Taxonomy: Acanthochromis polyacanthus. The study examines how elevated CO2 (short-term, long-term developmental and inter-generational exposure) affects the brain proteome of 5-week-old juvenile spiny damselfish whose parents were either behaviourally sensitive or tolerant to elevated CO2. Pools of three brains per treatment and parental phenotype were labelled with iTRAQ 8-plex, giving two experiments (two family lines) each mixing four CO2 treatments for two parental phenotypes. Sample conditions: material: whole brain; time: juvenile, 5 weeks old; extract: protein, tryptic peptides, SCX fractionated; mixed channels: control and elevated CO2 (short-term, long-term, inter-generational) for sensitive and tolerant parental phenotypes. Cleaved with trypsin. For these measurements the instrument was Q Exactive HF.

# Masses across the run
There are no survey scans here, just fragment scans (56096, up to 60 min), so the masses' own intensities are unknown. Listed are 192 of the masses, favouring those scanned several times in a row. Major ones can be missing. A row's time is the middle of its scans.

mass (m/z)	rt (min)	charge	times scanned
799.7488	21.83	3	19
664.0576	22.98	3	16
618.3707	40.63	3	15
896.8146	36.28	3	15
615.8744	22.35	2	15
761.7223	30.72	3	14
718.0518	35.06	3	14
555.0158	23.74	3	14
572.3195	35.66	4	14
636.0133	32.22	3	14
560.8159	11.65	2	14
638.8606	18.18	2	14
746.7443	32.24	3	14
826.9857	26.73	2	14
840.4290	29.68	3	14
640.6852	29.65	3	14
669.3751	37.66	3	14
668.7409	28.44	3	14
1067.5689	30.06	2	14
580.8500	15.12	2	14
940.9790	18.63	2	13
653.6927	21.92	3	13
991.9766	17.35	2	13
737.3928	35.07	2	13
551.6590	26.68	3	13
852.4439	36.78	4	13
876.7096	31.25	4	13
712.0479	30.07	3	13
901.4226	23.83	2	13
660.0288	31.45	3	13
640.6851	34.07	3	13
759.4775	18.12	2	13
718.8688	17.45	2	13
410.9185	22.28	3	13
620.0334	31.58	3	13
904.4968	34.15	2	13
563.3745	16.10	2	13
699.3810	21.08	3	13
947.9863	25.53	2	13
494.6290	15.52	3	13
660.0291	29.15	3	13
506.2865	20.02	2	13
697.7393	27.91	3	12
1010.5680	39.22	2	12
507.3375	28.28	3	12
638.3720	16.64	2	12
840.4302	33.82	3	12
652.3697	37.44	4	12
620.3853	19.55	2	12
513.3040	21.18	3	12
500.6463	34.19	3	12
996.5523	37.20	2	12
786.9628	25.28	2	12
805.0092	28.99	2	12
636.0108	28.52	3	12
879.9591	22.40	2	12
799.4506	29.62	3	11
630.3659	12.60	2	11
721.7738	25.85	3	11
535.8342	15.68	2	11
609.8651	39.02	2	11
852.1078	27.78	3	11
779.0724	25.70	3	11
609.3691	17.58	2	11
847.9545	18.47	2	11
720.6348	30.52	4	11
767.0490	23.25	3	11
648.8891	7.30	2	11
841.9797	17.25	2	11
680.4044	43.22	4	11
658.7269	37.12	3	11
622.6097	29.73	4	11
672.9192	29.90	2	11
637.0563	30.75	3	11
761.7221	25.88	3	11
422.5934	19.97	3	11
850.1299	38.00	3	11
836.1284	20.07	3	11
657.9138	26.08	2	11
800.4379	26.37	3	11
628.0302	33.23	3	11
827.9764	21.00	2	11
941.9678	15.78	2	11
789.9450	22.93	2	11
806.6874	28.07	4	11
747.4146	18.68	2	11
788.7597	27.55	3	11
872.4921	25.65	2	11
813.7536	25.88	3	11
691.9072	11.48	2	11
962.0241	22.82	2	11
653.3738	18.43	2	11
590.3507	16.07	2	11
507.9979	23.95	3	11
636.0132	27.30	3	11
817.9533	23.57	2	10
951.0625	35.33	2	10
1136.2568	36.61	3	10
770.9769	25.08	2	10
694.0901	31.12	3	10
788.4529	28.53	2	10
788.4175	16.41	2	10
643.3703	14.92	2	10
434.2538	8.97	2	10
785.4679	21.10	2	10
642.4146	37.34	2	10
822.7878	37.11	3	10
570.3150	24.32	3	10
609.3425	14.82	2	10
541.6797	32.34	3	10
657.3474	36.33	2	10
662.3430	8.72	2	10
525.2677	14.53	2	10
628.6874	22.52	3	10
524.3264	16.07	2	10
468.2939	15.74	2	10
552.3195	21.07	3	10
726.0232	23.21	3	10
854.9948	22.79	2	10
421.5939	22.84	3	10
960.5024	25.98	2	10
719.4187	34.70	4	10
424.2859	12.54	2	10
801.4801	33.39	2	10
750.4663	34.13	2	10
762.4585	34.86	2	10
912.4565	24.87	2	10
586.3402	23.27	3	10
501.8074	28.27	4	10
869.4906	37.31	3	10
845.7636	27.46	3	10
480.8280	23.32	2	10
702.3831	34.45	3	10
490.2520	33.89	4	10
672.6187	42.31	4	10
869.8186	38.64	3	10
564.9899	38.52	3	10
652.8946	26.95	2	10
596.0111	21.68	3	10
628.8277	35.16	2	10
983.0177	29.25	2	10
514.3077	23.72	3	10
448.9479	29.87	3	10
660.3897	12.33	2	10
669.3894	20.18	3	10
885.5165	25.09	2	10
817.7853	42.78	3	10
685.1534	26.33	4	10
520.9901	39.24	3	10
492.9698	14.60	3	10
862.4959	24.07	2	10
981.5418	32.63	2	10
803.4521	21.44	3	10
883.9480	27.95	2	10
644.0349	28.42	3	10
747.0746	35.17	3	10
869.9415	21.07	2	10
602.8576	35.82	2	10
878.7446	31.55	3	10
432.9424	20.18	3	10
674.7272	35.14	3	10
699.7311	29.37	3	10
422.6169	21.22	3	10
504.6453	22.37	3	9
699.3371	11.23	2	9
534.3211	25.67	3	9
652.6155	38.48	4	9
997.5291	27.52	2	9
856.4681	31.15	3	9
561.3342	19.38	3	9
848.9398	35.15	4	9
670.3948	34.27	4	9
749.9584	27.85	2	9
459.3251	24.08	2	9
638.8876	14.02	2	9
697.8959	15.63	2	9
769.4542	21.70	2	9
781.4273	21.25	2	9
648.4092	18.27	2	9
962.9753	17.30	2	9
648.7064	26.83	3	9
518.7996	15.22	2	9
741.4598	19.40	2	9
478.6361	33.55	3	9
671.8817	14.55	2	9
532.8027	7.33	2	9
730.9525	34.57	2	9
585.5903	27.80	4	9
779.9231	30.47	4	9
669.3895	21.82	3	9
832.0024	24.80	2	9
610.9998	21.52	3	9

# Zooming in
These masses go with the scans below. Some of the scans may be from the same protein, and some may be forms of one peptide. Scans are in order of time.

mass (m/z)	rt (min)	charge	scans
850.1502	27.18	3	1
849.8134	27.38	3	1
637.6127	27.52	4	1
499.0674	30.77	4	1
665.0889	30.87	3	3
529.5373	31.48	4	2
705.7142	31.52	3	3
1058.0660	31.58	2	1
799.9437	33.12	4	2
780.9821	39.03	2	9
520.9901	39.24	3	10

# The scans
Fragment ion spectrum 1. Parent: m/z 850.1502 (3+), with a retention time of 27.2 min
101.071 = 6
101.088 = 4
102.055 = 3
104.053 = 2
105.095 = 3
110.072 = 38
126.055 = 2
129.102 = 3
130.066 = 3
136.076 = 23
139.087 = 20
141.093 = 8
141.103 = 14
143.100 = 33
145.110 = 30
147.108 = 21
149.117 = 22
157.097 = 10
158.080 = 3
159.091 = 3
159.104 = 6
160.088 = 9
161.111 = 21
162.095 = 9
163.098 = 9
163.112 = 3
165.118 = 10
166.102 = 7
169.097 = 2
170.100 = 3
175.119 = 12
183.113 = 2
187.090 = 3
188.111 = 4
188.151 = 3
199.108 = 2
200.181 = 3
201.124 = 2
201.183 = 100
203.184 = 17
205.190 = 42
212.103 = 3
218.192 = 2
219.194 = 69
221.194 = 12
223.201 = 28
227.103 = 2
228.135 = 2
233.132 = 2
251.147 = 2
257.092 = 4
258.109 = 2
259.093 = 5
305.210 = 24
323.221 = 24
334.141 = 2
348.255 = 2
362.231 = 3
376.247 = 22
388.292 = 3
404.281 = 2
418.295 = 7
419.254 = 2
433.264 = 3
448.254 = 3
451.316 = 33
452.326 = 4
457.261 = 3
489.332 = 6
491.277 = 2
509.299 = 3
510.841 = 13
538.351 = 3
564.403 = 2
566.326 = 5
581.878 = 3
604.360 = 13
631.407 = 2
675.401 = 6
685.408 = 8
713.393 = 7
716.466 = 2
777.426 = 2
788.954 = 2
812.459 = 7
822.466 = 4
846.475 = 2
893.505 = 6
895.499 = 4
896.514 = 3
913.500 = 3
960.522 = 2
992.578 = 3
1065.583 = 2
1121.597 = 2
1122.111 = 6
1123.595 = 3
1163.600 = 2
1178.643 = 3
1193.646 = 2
ID: [iTRAQ8plex]-ALDAFAVADSFDHK[iTRAQ8plex]K[iTRAQ8plex] via the M+1 peak
Conf.: 99%
Peak annotations:
- 110.072: imm(H)
- 305.210: whole tag
- 348.255: a1
- 376.247: b1
- 451.316: y1
- 489.332: b2
- 510.841: y3++
- 604.360: b3
- 675.401: b4
- 685.408: y6++
- 822.466: b5
- 893.505: b6
- 992.578: b7
- 1178.643: b9

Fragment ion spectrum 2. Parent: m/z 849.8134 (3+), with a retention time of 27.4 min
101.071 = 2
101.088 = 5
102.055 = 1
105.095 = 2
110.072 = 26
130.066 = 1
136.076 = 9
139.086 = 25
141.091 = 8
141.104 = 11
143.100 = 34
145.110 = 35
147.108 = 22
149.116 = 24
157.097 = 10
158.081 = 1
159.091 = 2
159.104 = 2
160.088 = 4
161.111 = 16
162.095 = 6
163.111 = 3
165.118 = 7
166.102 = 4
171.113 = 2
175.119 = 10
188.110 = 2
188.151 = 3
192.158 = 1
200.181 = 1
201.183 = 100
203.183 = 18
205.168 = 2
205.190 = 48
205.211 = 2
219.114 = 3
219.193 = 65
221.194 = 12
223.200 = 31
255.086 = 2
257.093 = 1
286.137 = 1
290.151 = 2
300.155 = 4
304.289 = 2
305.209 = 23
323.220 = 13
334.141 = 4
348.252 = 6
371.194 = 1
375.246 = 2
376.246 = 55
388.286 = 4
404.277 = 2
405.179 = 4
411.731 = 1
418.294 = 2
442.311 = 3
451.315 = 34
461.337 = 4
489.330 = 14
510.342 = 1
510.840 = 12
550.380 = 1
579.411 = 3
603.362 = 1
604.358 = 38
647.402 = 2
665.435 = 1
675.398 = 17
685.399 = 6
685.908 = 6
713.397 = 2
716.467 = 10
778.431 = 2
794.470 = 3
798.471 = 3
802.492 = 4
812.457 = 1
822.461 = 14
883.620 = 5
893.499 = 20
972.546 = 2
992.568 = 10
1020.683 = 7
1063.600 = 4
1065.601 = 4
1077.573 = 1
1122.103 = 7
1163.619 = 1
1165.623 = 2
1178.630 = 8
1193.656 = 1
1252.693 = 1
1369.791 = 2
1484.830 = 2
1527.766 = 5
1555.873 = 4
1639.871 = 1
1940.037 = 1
ID: [iTRAQ8plex]-ALDAFAVADSFDHK[iTRAQ8plex]K[iTRAQ8plex]
Conf.: 99%
Peak annotations:
- 110.072: imm(H)
- 286.137: int. VAD
- 290.151: int. AFA
- 300.155: int. LDA
- 305.209: whole tag
- 348.252: a1
- 376.246: b1
- 442.311: y2++
- 451.315: y1
- 461.337: a2
- 489.330: b2
- 510.840: y3++
- 604.358: b3
- 647.402: a4
- 675.398: b4
- 685.399: y6++
- 778.431: y8++
- 794.470: a5
- 822.461: b5
- 883.620: y2
- 893.499: b6
- 972.546: y12++
- 992.568: b7
- 1020.683: y3
- 1063.600: b8
- 1077.573: y14-H2O++
- 1178.630: b9
- 1369.791: y6
- 1484.830: y7
- 1527.766: b12
- 1555.873: y8

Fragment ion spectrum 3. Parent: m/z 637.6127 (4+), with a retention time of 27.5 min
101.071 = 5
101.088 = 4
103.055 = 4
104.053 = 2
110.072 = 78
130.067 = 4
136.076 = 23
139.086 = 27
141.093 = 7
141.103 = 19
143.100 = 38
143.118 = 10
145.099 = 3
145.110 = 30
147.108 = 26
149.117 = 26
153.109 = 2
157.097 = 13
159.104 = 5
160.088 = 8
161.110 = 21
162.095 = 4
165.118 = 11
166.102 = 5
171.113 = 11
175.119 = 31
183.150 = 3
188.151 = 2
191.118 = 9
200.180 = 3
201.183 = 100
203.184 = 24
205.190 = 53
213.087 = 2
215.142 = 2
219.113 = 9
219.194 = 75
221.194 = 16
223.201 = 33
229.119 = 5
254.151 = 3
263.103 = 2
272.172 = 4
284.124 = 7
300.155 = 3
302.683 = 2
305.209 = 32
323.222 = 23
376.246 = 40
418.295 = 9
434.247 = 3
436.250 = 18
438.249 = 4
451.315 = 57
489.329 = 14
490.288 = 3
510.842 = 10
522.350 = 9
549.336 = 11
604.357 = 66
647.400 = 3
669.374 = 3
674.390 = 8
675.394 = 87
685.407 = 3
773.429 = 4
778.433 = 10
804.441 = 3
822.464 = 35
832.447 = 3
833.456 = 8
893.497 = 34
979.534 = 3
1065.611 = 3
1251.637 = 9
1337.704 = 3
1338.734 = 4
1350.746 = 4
The same neutral mass as scan 2, at another charge and at about the same time. The peaks in common include that scan's b3, b4, b5, b6, y1, y3++, y6++ and y8++.
ID: [iTRAQ8plex]-ALDAFAVADSFDHK[iTRAQ8plex]K[iTRAQ8plex]
Conf.: 99%
Peak annotations:
- 110.072: imm(H)
- 300.155: int. LDA
- 305.209: whole tag
- 376.246: b1
- 451.315: y1
- 489.329: b2
- 510.842: y3++
- 604.357: b3
- 647.400: a4
- 675.394: b4
- 685.407: y6++
- 778.433: y8++
- 804.441: b5-H2O
- 822.464: b5
- 893.497: b6

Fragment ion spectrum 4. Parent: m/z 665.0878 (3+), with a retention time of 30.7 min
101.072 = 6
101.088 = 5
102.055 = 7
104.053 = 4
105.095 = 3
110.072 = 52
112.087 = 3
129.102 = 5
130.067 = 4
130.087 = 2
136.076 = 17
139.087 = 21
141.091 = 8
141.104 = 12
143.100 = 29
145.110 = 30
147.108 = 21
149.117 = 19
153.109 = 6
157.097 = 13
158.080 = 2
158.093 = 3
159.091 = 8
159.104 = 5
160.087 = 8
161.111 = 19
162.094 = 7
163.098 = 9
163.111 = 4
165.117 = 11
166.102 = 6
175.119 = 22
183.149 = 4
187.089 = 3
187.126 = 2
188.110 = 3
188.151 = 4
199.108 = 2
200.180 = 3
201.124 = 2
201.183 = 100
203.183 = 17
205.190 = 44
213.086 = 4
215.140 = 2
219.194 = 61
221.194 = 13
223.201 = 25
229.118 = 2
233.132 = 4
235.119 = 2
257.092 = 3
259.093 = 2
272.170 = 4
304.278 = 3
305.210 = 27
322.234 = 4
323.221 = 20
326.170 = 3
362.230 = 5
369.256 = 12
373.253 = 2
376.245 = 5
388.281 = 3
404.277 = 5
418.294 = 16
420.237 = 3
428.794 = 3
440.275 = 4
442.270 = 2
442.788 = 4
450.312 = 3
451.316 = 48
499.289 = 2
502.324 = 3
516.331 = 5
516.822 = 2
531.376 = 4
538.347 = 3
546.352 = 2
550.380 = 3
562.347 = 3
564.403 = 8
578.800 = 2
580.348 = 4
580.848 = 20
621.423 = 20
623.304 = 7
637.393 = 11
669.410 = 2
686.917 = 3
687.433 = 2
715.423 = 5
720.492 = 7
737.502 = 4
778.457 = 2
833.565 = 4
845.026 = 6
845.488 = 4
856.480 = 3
ID: [iTRAQ8plex]-K[iTRAQ8plex]FFELVGLK[iTRAQ8plex]
Conf.: 99%
Peak annotations:
- 102.055: imm(E)
- 305.210: whole tag
- 369.256: b1++
- 442.788: b2++
- 451.316: y1
- 516.331: b3++
- 546.352: y7-H2O++
- 564.403: y2
- 580.848: b4++
- 621.423: y3
- 637.393: b5++
- 686.917: b6++
- 715.423: b7++
- 720.492: y4
- 737.502: b1
- 833.565: y5

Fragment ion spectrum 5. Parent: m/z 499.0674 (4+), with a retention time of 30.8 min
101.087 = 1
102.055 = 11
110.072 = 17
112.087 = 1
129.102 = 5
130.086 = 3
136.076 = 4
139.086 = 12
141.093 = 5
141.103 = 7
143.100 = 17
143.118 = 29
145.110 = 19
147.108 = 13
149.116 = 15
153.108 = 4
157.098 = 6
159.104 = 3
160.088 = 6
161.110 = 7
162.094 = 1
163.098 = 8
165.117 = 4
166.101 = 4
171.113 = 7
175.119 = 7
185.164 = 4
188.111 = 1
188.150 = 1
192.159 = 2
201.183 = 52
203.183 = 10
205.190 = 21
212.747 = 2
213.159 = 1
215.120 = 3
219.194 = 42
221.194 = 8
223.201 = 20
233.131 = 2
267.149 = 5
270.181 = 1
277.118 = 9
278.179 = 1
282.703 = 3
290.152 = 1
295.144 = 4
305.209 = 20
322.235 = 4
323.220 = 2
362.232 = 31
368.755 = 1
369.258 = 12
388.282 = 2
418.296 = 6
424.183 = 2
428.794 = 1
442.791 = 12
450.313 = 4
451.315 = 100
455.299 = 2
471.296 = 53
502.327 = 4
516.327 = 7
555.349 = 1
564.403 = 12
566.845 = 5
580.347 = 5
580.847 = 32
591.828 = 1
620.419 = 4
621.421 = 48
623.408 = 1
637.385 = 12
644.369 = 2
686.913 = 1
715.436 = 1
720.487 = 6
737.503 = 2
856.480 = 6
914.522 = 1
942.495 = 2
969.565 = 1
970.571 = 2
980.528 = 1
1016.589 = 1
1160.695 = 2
Same neutral mass as scan 4, in a different charge state and at about the same time. Recurring here: scan 4's b4++, b5++, b6++, b7++, y1, y2, y3 and y4.
ID: [iTRAQ8plex]-K[iTRAQ8plex]FFELVGLK[iTRAQ8plex]
Conf.: 90%
Peak annotations:
- 102.055: imm(E)
- 270.181: int. LVG
- 282.703: y2++
- 305.209: whole tag
- 369.258: b1++
- 424.183: int. FFE
- 442.791: b2++
- 451.315: y1
- 516.327: b3++
- 555.349: y7++
- 564.403: y2
- 580.847: b4++
- 621.421: y3
- 637.385: b5++
- 686.913: b6++
- 715.436: b7++
- 720.487: y4
- 737.503: b1
- 1160.695: b4

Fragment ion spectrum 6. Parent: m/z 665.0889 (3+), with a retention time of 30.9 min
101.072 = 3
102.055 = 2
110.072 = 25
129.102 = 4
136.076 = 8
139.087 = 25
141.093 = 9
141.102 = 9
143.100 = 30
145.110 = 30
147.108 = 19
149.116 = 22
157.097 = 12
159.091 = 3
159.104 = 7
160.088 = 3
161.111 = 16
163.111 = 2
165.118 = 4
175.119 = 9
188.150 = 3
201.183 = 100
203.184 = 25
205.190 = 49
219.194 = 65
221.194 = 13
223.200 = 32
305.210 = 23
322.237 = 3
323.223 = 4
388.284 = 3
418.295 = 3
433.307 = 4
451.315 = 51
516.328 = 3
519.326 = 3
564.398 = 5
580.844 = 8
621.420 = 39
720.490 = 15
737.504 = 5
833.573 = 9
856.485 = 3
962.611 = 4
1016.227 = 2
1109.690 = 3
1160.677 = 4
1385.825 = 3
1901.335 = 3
Same precursor as scan 4 and at about the same time. The peaks in common include that scan's b1, b3++, b4++, y1, y2, y3, y4 and y5.
ID: [iTRAQ8plex]-K[iTRAQ8plex]FFELVGLK[iTRAQ8plex]
Conf.: 99%
Peak annotations:
- 102.055: imm(E)
- 305.210: whole tag
- 433.307: y1-H2O
- 451.315: y1
- 516.328: b3++
- 564.398: y2
- 580.844: b4++
- 621.420: y3
- 720.490: y4
- 737.504: b1
- 833.573: y5
- 962.611: y6
- 1109.690: y7
- 1160.677: b4

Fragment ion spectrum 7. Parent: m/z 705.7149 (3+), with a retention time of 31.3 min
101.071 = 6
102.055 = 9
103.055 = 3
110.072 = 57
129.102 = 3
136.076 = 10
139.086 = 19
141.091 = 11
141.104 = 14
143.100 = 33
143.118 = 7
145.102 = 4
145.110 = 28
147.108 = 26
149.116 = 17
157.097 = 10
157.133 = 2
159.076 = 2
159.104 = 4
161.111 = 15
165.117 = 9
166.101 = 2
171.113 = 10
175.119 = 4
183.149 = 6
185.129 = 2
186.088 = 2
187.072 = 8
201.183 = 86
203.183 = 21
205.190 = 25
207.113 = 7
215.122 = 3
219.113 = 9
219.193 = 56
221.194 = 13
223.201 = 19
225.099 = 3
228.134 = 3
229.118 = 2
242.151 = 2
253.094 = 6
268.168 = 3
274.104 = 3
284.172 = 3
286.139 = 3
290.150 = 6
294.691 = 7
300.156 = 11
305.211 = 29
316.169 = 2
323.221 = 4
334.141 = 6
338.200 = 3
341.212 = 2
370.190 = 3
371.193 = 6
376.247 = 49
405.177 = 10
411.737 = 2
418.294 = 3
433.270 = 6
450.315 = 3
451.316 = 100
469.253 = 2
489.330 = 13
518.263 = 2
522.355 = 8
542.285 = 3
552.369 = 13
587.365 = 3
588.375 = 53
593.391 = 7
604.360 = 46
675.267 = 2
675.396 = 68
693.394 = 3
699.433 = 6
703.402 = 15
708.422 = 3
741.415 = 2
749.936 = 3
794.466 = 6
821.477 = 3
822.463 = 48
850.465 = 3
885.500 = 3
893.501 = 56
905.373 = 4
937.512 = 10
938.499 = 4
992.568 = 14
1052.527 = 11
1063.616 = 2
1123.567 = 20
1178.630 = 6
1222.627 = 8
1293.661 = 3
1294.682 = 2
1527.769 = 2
Compared with scan 2, the neutral mass is about 432.30 Da lighter. The peaks in common include scan 2's b4, b5, b6, b7, b8, b9, b12 and y1. Shifted by that mass, divided by the ion's charge: that scan's y3 to 588.375 (y2 here), y3++ to 294.691 (y2++ here), y6 to 937.512 (y5 here), y6++ to 469.253 (y5++ here), y7 to 1052.527 (y6 here).
ID: [iTRAQ8plex]-ALDAFAVADSFDHK[iTRAQ8plex]
Conf.: 99%
Peak annotations:
- 110.072: imm(H)
- 143.118: int. AV-CO
- 159.076: int. DA-CO
- 171.113: int. AV
- 187.072: int. DA
- 219.113: int. AF
- 225.099: int. DH-CO
- 229.118: int. LD
- 253.094: int. DH
- 274.104: int. ADS
- 286.139: int. VAD
- 290.150: int. AFA
- 294.691: y2++
- 300.156: int. LDA
- 305.211: whole tag
- 376.247: b1
- 405.177: int. DAFA
- 451.316: y1
- 469.253: y5++
- 489.330: b2
- 588.375: y2
- 604.360: b3
- 675.396: b4
- 703.402: y3
- 794.466: a5
- 822.463: b5
- 850.465: y4
- 893.501: b6
- 937.512: y5
- 992.568: b7
- 1052.527: y6
- 1063.616: b8
- 1123.567: y7
- 1178.630: b9
- 1222.627: y8
- 1293.661: y9
- 1527.769: b12

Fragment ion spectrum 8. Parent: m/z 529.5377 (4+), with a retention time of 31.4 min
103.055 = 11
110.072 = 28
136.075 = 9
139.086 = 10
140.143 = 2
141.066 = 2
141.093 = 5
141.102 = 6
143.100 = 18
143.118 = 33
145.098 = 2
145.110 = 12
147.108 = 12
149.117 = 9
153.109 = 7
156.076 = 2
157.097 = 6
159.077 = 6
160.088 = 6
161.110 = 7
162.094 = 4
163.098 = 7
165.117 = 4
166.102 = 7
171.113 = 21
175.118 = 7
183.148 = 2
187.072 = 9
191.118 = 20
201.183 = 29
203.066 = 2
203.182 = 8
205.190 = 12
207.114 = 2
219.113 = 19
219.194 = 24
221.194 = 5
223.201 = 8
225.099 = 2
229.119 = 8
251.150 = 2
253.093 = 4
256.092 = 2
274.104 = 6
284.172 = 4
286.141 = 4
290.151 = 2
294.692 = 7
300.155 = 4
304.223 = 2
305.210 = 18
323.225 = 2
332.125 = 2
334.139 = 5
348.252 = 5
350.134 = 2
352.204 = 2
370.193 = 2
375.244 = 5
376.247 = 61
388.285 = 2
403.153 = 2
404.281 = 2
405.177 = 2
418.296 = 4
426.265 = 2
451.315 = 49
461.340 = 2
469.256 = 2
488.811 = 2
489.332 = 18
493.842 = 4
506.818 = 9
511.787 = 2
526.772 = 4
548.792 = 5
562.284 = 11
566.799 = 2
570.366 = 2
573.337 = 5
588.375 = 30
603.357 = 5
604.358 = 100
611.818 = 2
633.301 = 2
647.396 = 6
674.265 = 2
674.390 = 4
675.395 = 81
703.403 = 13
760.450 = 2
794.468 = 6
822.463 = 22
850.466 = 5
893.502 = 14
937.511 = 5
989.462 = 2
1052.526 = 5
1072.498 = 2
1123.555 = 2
The same neutral mass as scan 7, in a different charge state and at about the same time. Recurring here: scan 7's y2, y2++, y3, y4, y5, y5++, y6 and y7.
ID: [iTRAQ8plex]-ALDAFAVADSFDHK[iTRAQ8plex]
Conf.: 99%
Peak annotations:
- 110.072: imm(H)
- 143.118: int. AV-CO
- 159.077: int. DA-CO
- 171.113: int. AV
- 187.072: int. DA
- 191.118: int. AF-CO
- 203.066: int. DS
- 219.113: int. AF
- 225.099: int. DH-CO
- 229.119: int. LD
- 253.093: int. DH
- 256.092: int. ADS-H2O
- 274.104: int. ADS
- 290.151: int. AFA
- 294.692: y2++
- 300.155: int. LDA
- 305.210: whole tag
- 332.125: int. DSF-H2O
- 334.139: int. DAF
- 348.252: a1
- 350.134: int. DSF
- 352.204: y3++
- 376.247: b1
- 405.177: int. DAFA
- 451.315: y1
- 461.340: a2
- 469.256: y5++
- 489.332: b2
- 526.772: y6++
- 562.284: y7++
- 570.366: y2-H2O
- 588.375: y2
- 604.358: b3
- 611.818: y8++
- 647.396: a4
- 675.395: b4
- 703.403: y3
- 794.468: a5
- 822.463: b5
- 850.466: y4
- 893.502: b6
- 937.511: y5
- 1052.526: y6
- 1123.555: y7

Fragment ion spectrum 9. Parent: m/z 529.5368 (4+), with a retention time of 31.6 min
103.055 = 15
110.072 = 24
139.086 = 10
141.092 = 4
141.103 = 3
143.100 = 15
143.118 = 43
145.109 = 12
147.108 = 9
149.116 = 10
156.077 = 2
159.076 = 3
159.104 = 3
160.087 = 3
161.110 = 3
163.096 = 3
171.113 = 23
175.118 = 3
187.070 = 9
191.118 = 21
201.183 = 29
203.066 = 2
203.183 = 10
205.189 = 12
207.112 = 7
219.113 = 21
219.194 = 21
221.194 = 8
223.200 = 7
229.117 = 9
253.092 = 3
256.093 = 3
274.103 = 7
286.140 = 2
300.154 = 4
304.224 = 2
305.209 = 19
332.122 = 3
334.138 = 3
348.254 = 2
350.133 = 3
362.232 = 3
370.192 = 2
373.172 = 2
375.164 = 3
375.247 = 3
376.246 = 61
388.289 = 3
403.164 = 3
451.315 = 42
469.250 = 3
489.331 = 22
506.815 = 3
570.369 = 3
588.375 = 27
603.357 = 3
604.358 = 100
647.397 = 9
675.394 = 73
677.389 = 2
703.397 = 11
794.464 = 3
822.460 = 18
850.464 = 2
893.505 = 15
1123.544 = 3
Same precursor as scan 8 and at about the same time. The peaks in common include scan 8's b5, b6, y1, y2, y3, y4, y5++ and y7.
ID: [iTRAQ8plex]-ALDAFAVADSFDHK[iTRAQ8plex]
Conf.: 99%
Peak annotations:
- 110.072: imm(H)
- 143.118: int. AV-CO
- 159.076: int. DA-CO
- 171.113: int. AV
- 187.070: int. DA
- 191.118: int. AF-CO
- 203.066: int. DS
- 219.113: int. AF
- 229.117: int. LD
- 253.092: int. DH
- 256.093: int. ADS-H2O
- 274.103: int. ADS
- 286.140: int. VAD
- 300.154: int. LDA
- 305.209: whole tag
- 332.122: int. DSF-H2O
- 334.138: int. DAF
- 348.254: a1
- 350.133: int. DSF
- 373.172: int. VADS
- 376.246: b1
- 451.315: y1
- 469.250: y5++
- 489.331: b2
- 588.375: y2
- 604.358: b3
- 647.397: a4
- 675.394: b4
- 703.397: y3
- 794.464: a5
- 822.460: b5
- 850.464: y4
- 893.505: b6
- 1123.544: y7

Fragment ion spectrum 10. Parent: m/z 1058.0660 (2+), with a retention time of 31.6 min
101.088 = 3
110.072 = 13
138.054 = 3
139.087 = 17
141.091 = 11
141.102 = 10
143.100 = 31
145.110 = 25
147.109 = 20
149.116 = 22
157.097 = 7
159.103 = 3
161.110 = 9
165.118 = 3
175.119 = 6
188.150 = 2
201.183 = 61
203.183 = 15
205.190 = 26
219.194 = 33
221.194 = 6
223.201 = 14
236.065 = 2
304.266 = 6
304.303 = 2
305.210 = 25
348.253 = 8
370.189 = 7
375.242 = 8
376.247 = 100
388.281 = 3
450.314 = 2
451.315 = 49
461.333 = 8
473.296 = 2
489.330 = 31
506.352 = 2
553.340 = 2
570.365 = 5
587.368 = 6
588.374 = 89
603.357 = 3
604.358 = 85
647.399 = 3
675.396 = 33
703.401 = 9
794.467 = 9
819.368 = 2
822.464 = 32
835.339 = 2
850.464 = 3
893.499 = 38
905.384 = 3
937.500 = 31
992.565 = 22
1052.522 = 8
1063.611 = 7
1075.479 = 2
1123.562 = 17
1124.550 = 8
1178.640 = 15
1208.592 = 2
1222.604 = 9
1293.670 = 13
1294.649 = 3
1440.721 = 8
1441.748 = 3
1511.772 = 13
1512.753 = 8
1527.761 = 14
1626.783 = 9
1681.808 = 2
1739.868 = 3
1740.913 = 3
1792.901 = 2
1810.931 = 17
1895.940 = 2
Same neutral mass as scan 9, in a different charge state and at about the same time. Shared peaks include that scan's b4, b5, b6, y1, y2, y3, y4 and y7.
ID: [iTRAQ8plex]-ALDAFAVADSFDHK[iTRAQ8plex]
Conf.: 99%
Peak annotations:
- 110.072: imm(H)
- 305.210: whole tag
- 348.253: a1
- 376.247: b1
- 451.315: y1
- 461.333: a2
- 489.330: b2
- 570.365: y2-H2O
- 588.374: y2
- 604.358: b3
- 647.399: a4
- 675.396: b4
- 703.401: y3
- 794.467: a5
- 822.464: b5
- 850.464: y4
- 893.499: b6
- 937.500: y5
- 992.565: b7
- 1052.522: y6
- 1063.611: b8
- 1123.562: y7
- 1178.640: b9
- 1293.670: y9
- 1440.721: y10
- 1511.772: y11
- 1527.761: b12
- 1626.783: y12
- 1739.868: y13

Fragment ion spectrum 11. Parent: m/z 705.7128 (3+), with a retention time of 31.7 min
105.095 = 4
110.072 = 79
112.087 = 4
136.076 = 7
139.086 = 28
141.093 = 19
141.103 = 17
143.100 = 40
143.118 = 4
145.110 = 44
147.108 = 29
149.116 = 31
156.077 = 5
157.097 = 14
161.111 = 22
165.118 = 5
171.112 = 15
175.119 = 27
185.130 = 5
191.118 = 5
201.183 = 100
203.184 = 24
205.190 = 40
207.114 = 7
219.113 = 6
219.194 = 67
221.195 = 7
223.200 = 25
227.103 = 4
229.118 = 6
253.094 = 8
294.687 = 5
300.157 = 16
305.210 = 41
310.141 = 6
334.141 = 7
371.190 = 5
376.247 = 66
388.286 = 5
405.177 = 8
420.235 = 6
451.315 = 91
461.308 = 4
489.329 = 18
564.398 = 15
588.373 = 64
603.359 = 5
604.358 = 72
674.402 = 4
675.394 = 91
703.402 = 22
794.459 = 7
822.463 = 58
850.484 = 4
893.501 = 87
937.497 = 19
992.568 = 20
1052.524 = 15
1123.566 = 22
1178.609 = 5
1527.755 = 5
Same neutral mass as scan 10, at another charge and at about the same time. The peaks in common include that scan's b7, b12, y1, y2, y3, y5, y6 and y7.
ID: [iTRAQ8plex]-ALDAFAVADSFDHK[iTRAQ8plex]
Conf.: 99%
Peak annotations:
- 110.072: imm(H)
- 143.118: int. AV-CO
- 171.112: int. AV
- 191.118: int. AF-CO
- 219.113: int. AF
- 229.118: int. LD
- 253.094: int. DH
- 294.687: y2++
- 305.210: whole tag
- 334.141: int. DAF
- 376.247: b1
- 405.177: int. DAFA
- 451.315: y1
- 489.329: b2
- 588.373: y2
- 604.358: b3
- 675.394: b4
- 703.402: y3
- 822.463: b5
- 893.501: b6
- 937.497: y5
- 992.568: b7
- 1052.524: y6
- 1123.566: y7
- 1527.755: b12

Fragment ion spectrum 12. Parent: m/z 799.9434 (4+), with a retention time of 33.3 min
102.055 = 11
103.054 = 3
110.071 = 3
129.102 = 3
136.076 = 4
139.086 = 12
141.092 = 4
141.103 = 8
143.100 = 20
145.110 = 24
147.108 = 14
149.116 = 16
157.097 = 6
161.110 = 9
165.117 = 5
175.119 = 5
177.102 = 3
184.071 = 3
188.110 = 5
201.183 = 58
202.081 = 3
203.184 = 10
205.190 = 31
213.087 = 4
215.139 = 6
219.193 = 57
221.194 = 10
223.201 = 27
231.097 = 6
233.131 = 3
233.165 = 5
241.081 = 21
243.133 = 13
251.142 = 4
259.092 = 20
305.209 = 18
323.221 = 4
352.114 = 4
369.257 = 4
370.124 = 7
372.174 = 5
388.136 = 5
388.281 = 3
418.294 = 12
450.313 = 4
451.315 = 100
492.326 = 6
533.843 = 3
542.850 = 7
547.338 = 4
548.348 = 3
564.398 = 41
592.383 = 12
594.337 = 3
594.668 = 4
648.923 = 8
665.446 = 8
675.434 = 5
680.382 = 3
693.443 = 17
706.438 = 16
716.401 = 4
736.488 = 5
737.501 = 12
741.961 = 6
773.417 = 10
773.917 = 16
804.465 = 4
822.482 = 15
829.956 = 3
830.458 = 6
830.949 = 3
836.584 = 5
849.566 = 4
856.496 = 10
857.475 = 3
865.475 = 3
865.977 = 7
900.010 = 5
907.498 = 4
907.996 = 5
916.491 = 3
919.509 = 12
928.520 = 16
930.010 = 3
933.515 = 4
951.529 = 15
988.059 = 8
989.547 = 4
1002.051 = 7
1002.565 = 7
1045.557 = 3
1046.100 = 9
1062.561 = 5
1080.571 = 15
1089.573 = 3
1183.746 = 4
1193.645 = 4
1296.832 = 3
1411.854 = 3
ID: [iTRAQ8plex]-K[iTRAQ8plex]VFTVLDADNSGFIEEEELK[iTRAQ8plex] via the M+1 peak
Conf.: 99%
Peak annotations:
- 102.055: imm(E)
- 305.209: whole tag
- 369.257: b1++
- 370.124: int. EEE-H2O
- 372.174: int. IEE
- 388.136: int. EEE
- 451.315: y1
- 492.326: b3++
- 533.843: b4-H2O++
- 542.850: b4++
- 564.398: y2
- 592.383: b5++
- 648.923: b6++
- 675.434: y3-H2O
- 693.443: y3
- 706.438: b7++
- 737.501: b1
- 741.961: b8++
- 804.465: y4-H2O
- 822.482: y4
- 836.584: b2
- 856.496: b10++
- 900.010: b11++
- 919.509: b12-H2O++
- 928.520: b12++
- 933.515: y5-H2O
- 951.529: y5
- 1002.051: b13++
- 1062.561: y6-H2O
- 1080.571: y6
- 1183.746: b5
- 1193.645: y7
- 1296.832: b6
- 1411.854: b7

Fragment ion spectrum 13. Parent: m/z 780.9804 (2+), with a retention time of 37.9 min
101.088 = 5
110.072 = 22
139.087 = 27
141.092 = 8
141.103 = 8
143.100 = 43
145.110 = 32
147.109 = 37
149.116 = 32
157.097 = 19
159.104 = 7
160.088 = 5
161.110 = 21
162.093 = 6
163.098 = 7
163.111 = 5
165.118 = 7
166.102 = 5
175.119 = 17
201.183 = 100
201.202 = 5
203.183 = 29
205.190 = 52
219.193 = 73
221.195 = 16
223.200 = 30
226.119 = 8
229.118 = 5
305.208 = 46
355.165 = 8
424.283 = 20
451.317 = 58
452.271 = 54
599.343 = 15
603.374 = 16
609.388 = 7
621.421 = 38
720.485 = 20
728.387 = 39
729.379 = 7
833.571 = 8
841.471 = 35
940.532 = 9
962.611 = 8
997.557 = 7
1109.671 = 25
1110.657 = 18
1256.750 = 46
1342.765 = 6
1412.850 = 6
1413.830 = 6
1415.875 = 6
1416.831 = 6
Compared with scan 5, this peptide measures about 432.29 Da lighter. The peaks in common include scan 5's y1, y3 and y4. Moved by the same mass: that scan's b4 to 728.387 (b3 here).
ID: [iTRAQ8plex]-FFELVGLK[iTRAQ8plex]
Conf.: 99%
Peak annotations:
- 305.208: whole tag
- 424.283: a1
- 451.317: y1
- 452.271: b1
- 599.343: b2
- 621.421: y3
- 720.485: y4
- 728.387: b3
- 833.571: y5
- 841.471: b4
- 940.532: b5
- 962.611: y6
- 997.557: b6
- 1109.671: y7
- 1110.657: b7

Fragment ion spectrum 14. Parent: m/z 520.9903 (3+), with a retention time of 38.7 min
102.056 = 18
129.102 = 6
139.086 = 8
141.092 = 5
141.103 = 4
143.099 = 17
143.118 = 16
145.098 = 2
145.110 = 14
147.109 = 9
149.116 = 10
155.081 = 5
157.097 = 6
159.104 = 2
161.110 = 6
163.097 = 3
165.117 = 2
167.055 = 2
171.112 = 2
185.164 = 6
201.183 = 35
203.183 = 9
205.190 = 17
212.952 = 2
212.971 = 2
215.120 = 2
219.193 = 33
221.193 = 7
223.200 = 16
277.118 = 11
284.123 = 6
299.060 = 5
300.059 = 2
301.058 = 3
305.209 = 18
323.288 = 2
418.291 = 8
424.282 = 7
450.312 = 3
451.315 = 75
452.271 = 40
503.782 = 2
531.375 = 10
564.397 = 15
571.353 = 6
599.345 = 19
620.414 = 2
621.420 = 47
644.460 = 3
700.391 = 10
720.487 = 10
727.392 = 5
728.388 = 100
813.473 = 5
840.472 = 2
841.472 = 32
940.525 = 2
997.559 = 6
The same neutral mass as scan 13, at another charge. The peaks in common include that scan's b2, b3, b4, b6, y1, y3 and y4.
ID: [iTRAQ8plex]-FFELVGLK[iTRAQ8plex]
Conf.: 99%
Peak annotations:
- 102.056: imm(E)
- 129.102: int. VG-CO
- 143.118: int. GL-CO
- 157.097: int. VG
- 171.112: int. GL
- 277.118: int. FE
- 305.209: whole tag
- 424.282: a1
- 451.315: y1
- 564.397: y2
- 571.353: a2
- 599.345: b2
- 621.420: y3
- 700.391: a3
- 720.487: y4
- 728.388: b3
- 813.473: a4
- 841.472: b4
- 997.559: b6

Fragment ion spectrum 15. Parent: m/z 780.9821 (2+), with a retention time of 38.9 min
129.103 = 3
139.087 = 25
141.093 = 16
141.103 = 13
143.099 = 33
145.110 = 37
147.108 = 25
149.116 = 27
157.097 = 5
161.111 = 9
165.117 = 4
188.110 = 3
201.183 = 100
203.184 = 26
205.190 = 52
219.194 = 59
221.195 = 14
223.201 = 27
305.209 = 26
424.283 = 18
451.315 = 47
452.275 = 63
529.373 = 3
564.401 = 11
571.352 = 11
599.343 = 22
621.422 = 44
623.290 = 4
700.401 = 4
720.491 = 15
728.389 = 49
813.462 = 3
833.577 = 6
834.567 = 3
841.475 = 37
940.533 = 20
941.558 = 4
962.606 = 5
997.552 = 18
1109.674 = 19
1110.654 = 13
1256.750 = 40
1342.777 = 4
The same neutral mass as scan 14, in a different charge state and at about the same time. The peaks in common include that scan's b2, b3, b4, b6, y1, y2, y3 and y4.
ID: [iTRAQ8plex]-FFELVGLK[iTRAQ8plex]
Conf.: 99%
Peak annotations:
- 129.103: int. VG-CO
- 157.097: int. VG
- 305.209: whole tag
- 424.283: a1
- 451.315: y1
- 452.275: b1
- 564.401: y2
- 571.352: a2
- 599.343: b2
- 621.422: y3
- 700.401: a3
- 720.491: y4
- 728.389: b3
- 833.577: y5
- 841.475: b4
- 940.533: b5
- 962.606: y6
- 997.552: b6
- 1109.674: y7
- 1110.654: b7

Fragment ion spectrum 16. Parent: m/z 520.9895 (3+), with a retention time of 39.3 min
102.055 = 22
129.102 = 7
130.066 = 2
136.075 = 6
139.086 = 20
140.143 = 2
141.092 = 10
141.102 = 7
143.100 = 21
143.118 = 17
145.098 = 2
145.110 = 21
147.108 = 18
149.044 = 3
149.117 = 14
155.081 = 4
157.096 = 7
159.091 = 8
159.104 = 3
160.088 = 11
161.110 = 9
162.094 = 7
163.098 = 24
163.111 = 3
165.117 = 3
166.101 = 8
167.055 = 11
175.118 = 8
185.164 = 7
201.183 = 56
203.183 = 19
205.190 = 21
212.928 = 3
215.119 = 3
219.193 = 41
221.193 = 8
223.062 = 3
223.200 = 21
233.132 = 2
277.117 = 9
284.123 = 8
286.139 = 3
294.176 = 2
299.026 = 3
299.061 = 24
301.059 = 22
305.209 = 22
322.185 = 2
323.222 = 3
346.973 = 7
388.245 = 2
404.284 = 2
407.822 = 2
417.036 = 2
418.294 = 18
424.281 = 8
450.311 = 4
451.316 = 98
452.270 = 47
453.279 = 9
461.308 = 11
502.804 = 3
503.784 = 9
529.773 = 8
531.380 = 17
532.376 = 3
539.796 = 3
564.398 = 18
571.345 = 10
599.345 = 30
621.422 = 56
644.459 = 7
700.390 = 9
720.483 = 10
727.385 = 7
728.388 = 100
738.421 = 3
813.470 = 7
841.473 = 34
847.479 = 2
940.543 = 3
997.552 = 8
Same neutral mass as scan 13, in a different charge state. Recurring here: scan 13's b2, b3, b4, b5, b6, y1, y3 and y4.
ID: [iTRAQ8plex]-FFELVGLK[iTRAQ8plex]
Conf.: 99%
Peak annotations:
- 102.055: imm(E)
- 305.209: whole tag
- 424.281: a1
- 451.316: y1
- 452.270: b1
- 564.398: y2
- 571.345: a2
- 599.345: b2
- 621.422: y3
- 700.390: a3
- 720.483: y4
- 728.388: b3
- 841.473: b4
- 940.543: b5
- 997.552: b6

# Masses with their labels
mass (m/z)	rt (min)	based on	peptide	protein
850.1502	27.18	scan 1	[iTRAQ8plex]-ALDAFAVADSFDHK[iTRAQ8plex]K[iTRAQ8plex] via the M+1 peak	Parvalbumin (A0A3Q1EBK5)
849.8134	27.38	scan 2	[iTRAQ8plex]-ALDAFAVADSFDHK[iTRAQ8plex]K[iTRAQ8plex]	Parvalbumin (A0A3Q1EBK5)
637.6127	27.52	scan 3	[iTRAQ8plex]-ALDAFAVADSFDHK[iTRAQ8plex]K[iTRAQ8plex]	Parvalbumin (A0A3Q1EBK5)
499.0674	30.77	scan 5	[iTRAQ8plex]-K[iTRAQ8plex]FFELVGLK[iTRAQ8plex]	Parvalbumin (A0A3Q1EBK5)
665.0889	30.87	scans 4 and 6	[iTRAQ8plex]-K[iTRAQ8plex]FFELVGLK[iTRAQ8plex]	Parvalbumin (A0A3Q1EBK5)
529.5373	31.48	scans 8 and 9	[iTRAQ8plex]-ALDAFAVADSFDHK[iTRAQ8plex]	Parvalbumin (A0A3Q1EBK5)
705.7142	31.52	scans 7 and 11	[iTRAQ8plex]-ALDAFAVADSFDHK[iTRAQ8plex]	Parvalbumin (A0A3Q1EBK5)
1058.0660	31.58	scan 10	[iTRAQ8plex]-ALDAFAVADSFDHK[iTRAQ8plex]	Parvalbumin (A0A3Q1EBK5)
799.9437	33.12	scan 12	[iTRAQ8plex]-K[iTRAQ8plex]VFTVLDADNSGFIEEEELK[iTRAQ8plex] via the M+1 peak	Parvalbumin (A0A3Q1EBK5)
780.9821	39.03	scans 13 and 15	[iTRAQ8plex]-FFELVGLK[iTRAQ8plex]	Parvalbumin (A0A3Q1EBK5)
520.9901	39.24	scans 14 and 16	[iTRAQ8plex]-FFELVGLK[iTRAQ8plex]	Parvalbumin (A0A3Q1EBK5)

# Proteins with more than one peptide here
- Scans 1, 2, 3, 4, 5, 6, 7, 8, 9, 10, 11, 12, 13, 14, 15 and 16: 5 peptides of Parvalbumin (A0A3Q1EBK5). These scans cover residues 15-37 and 46-65 of its 109 residues.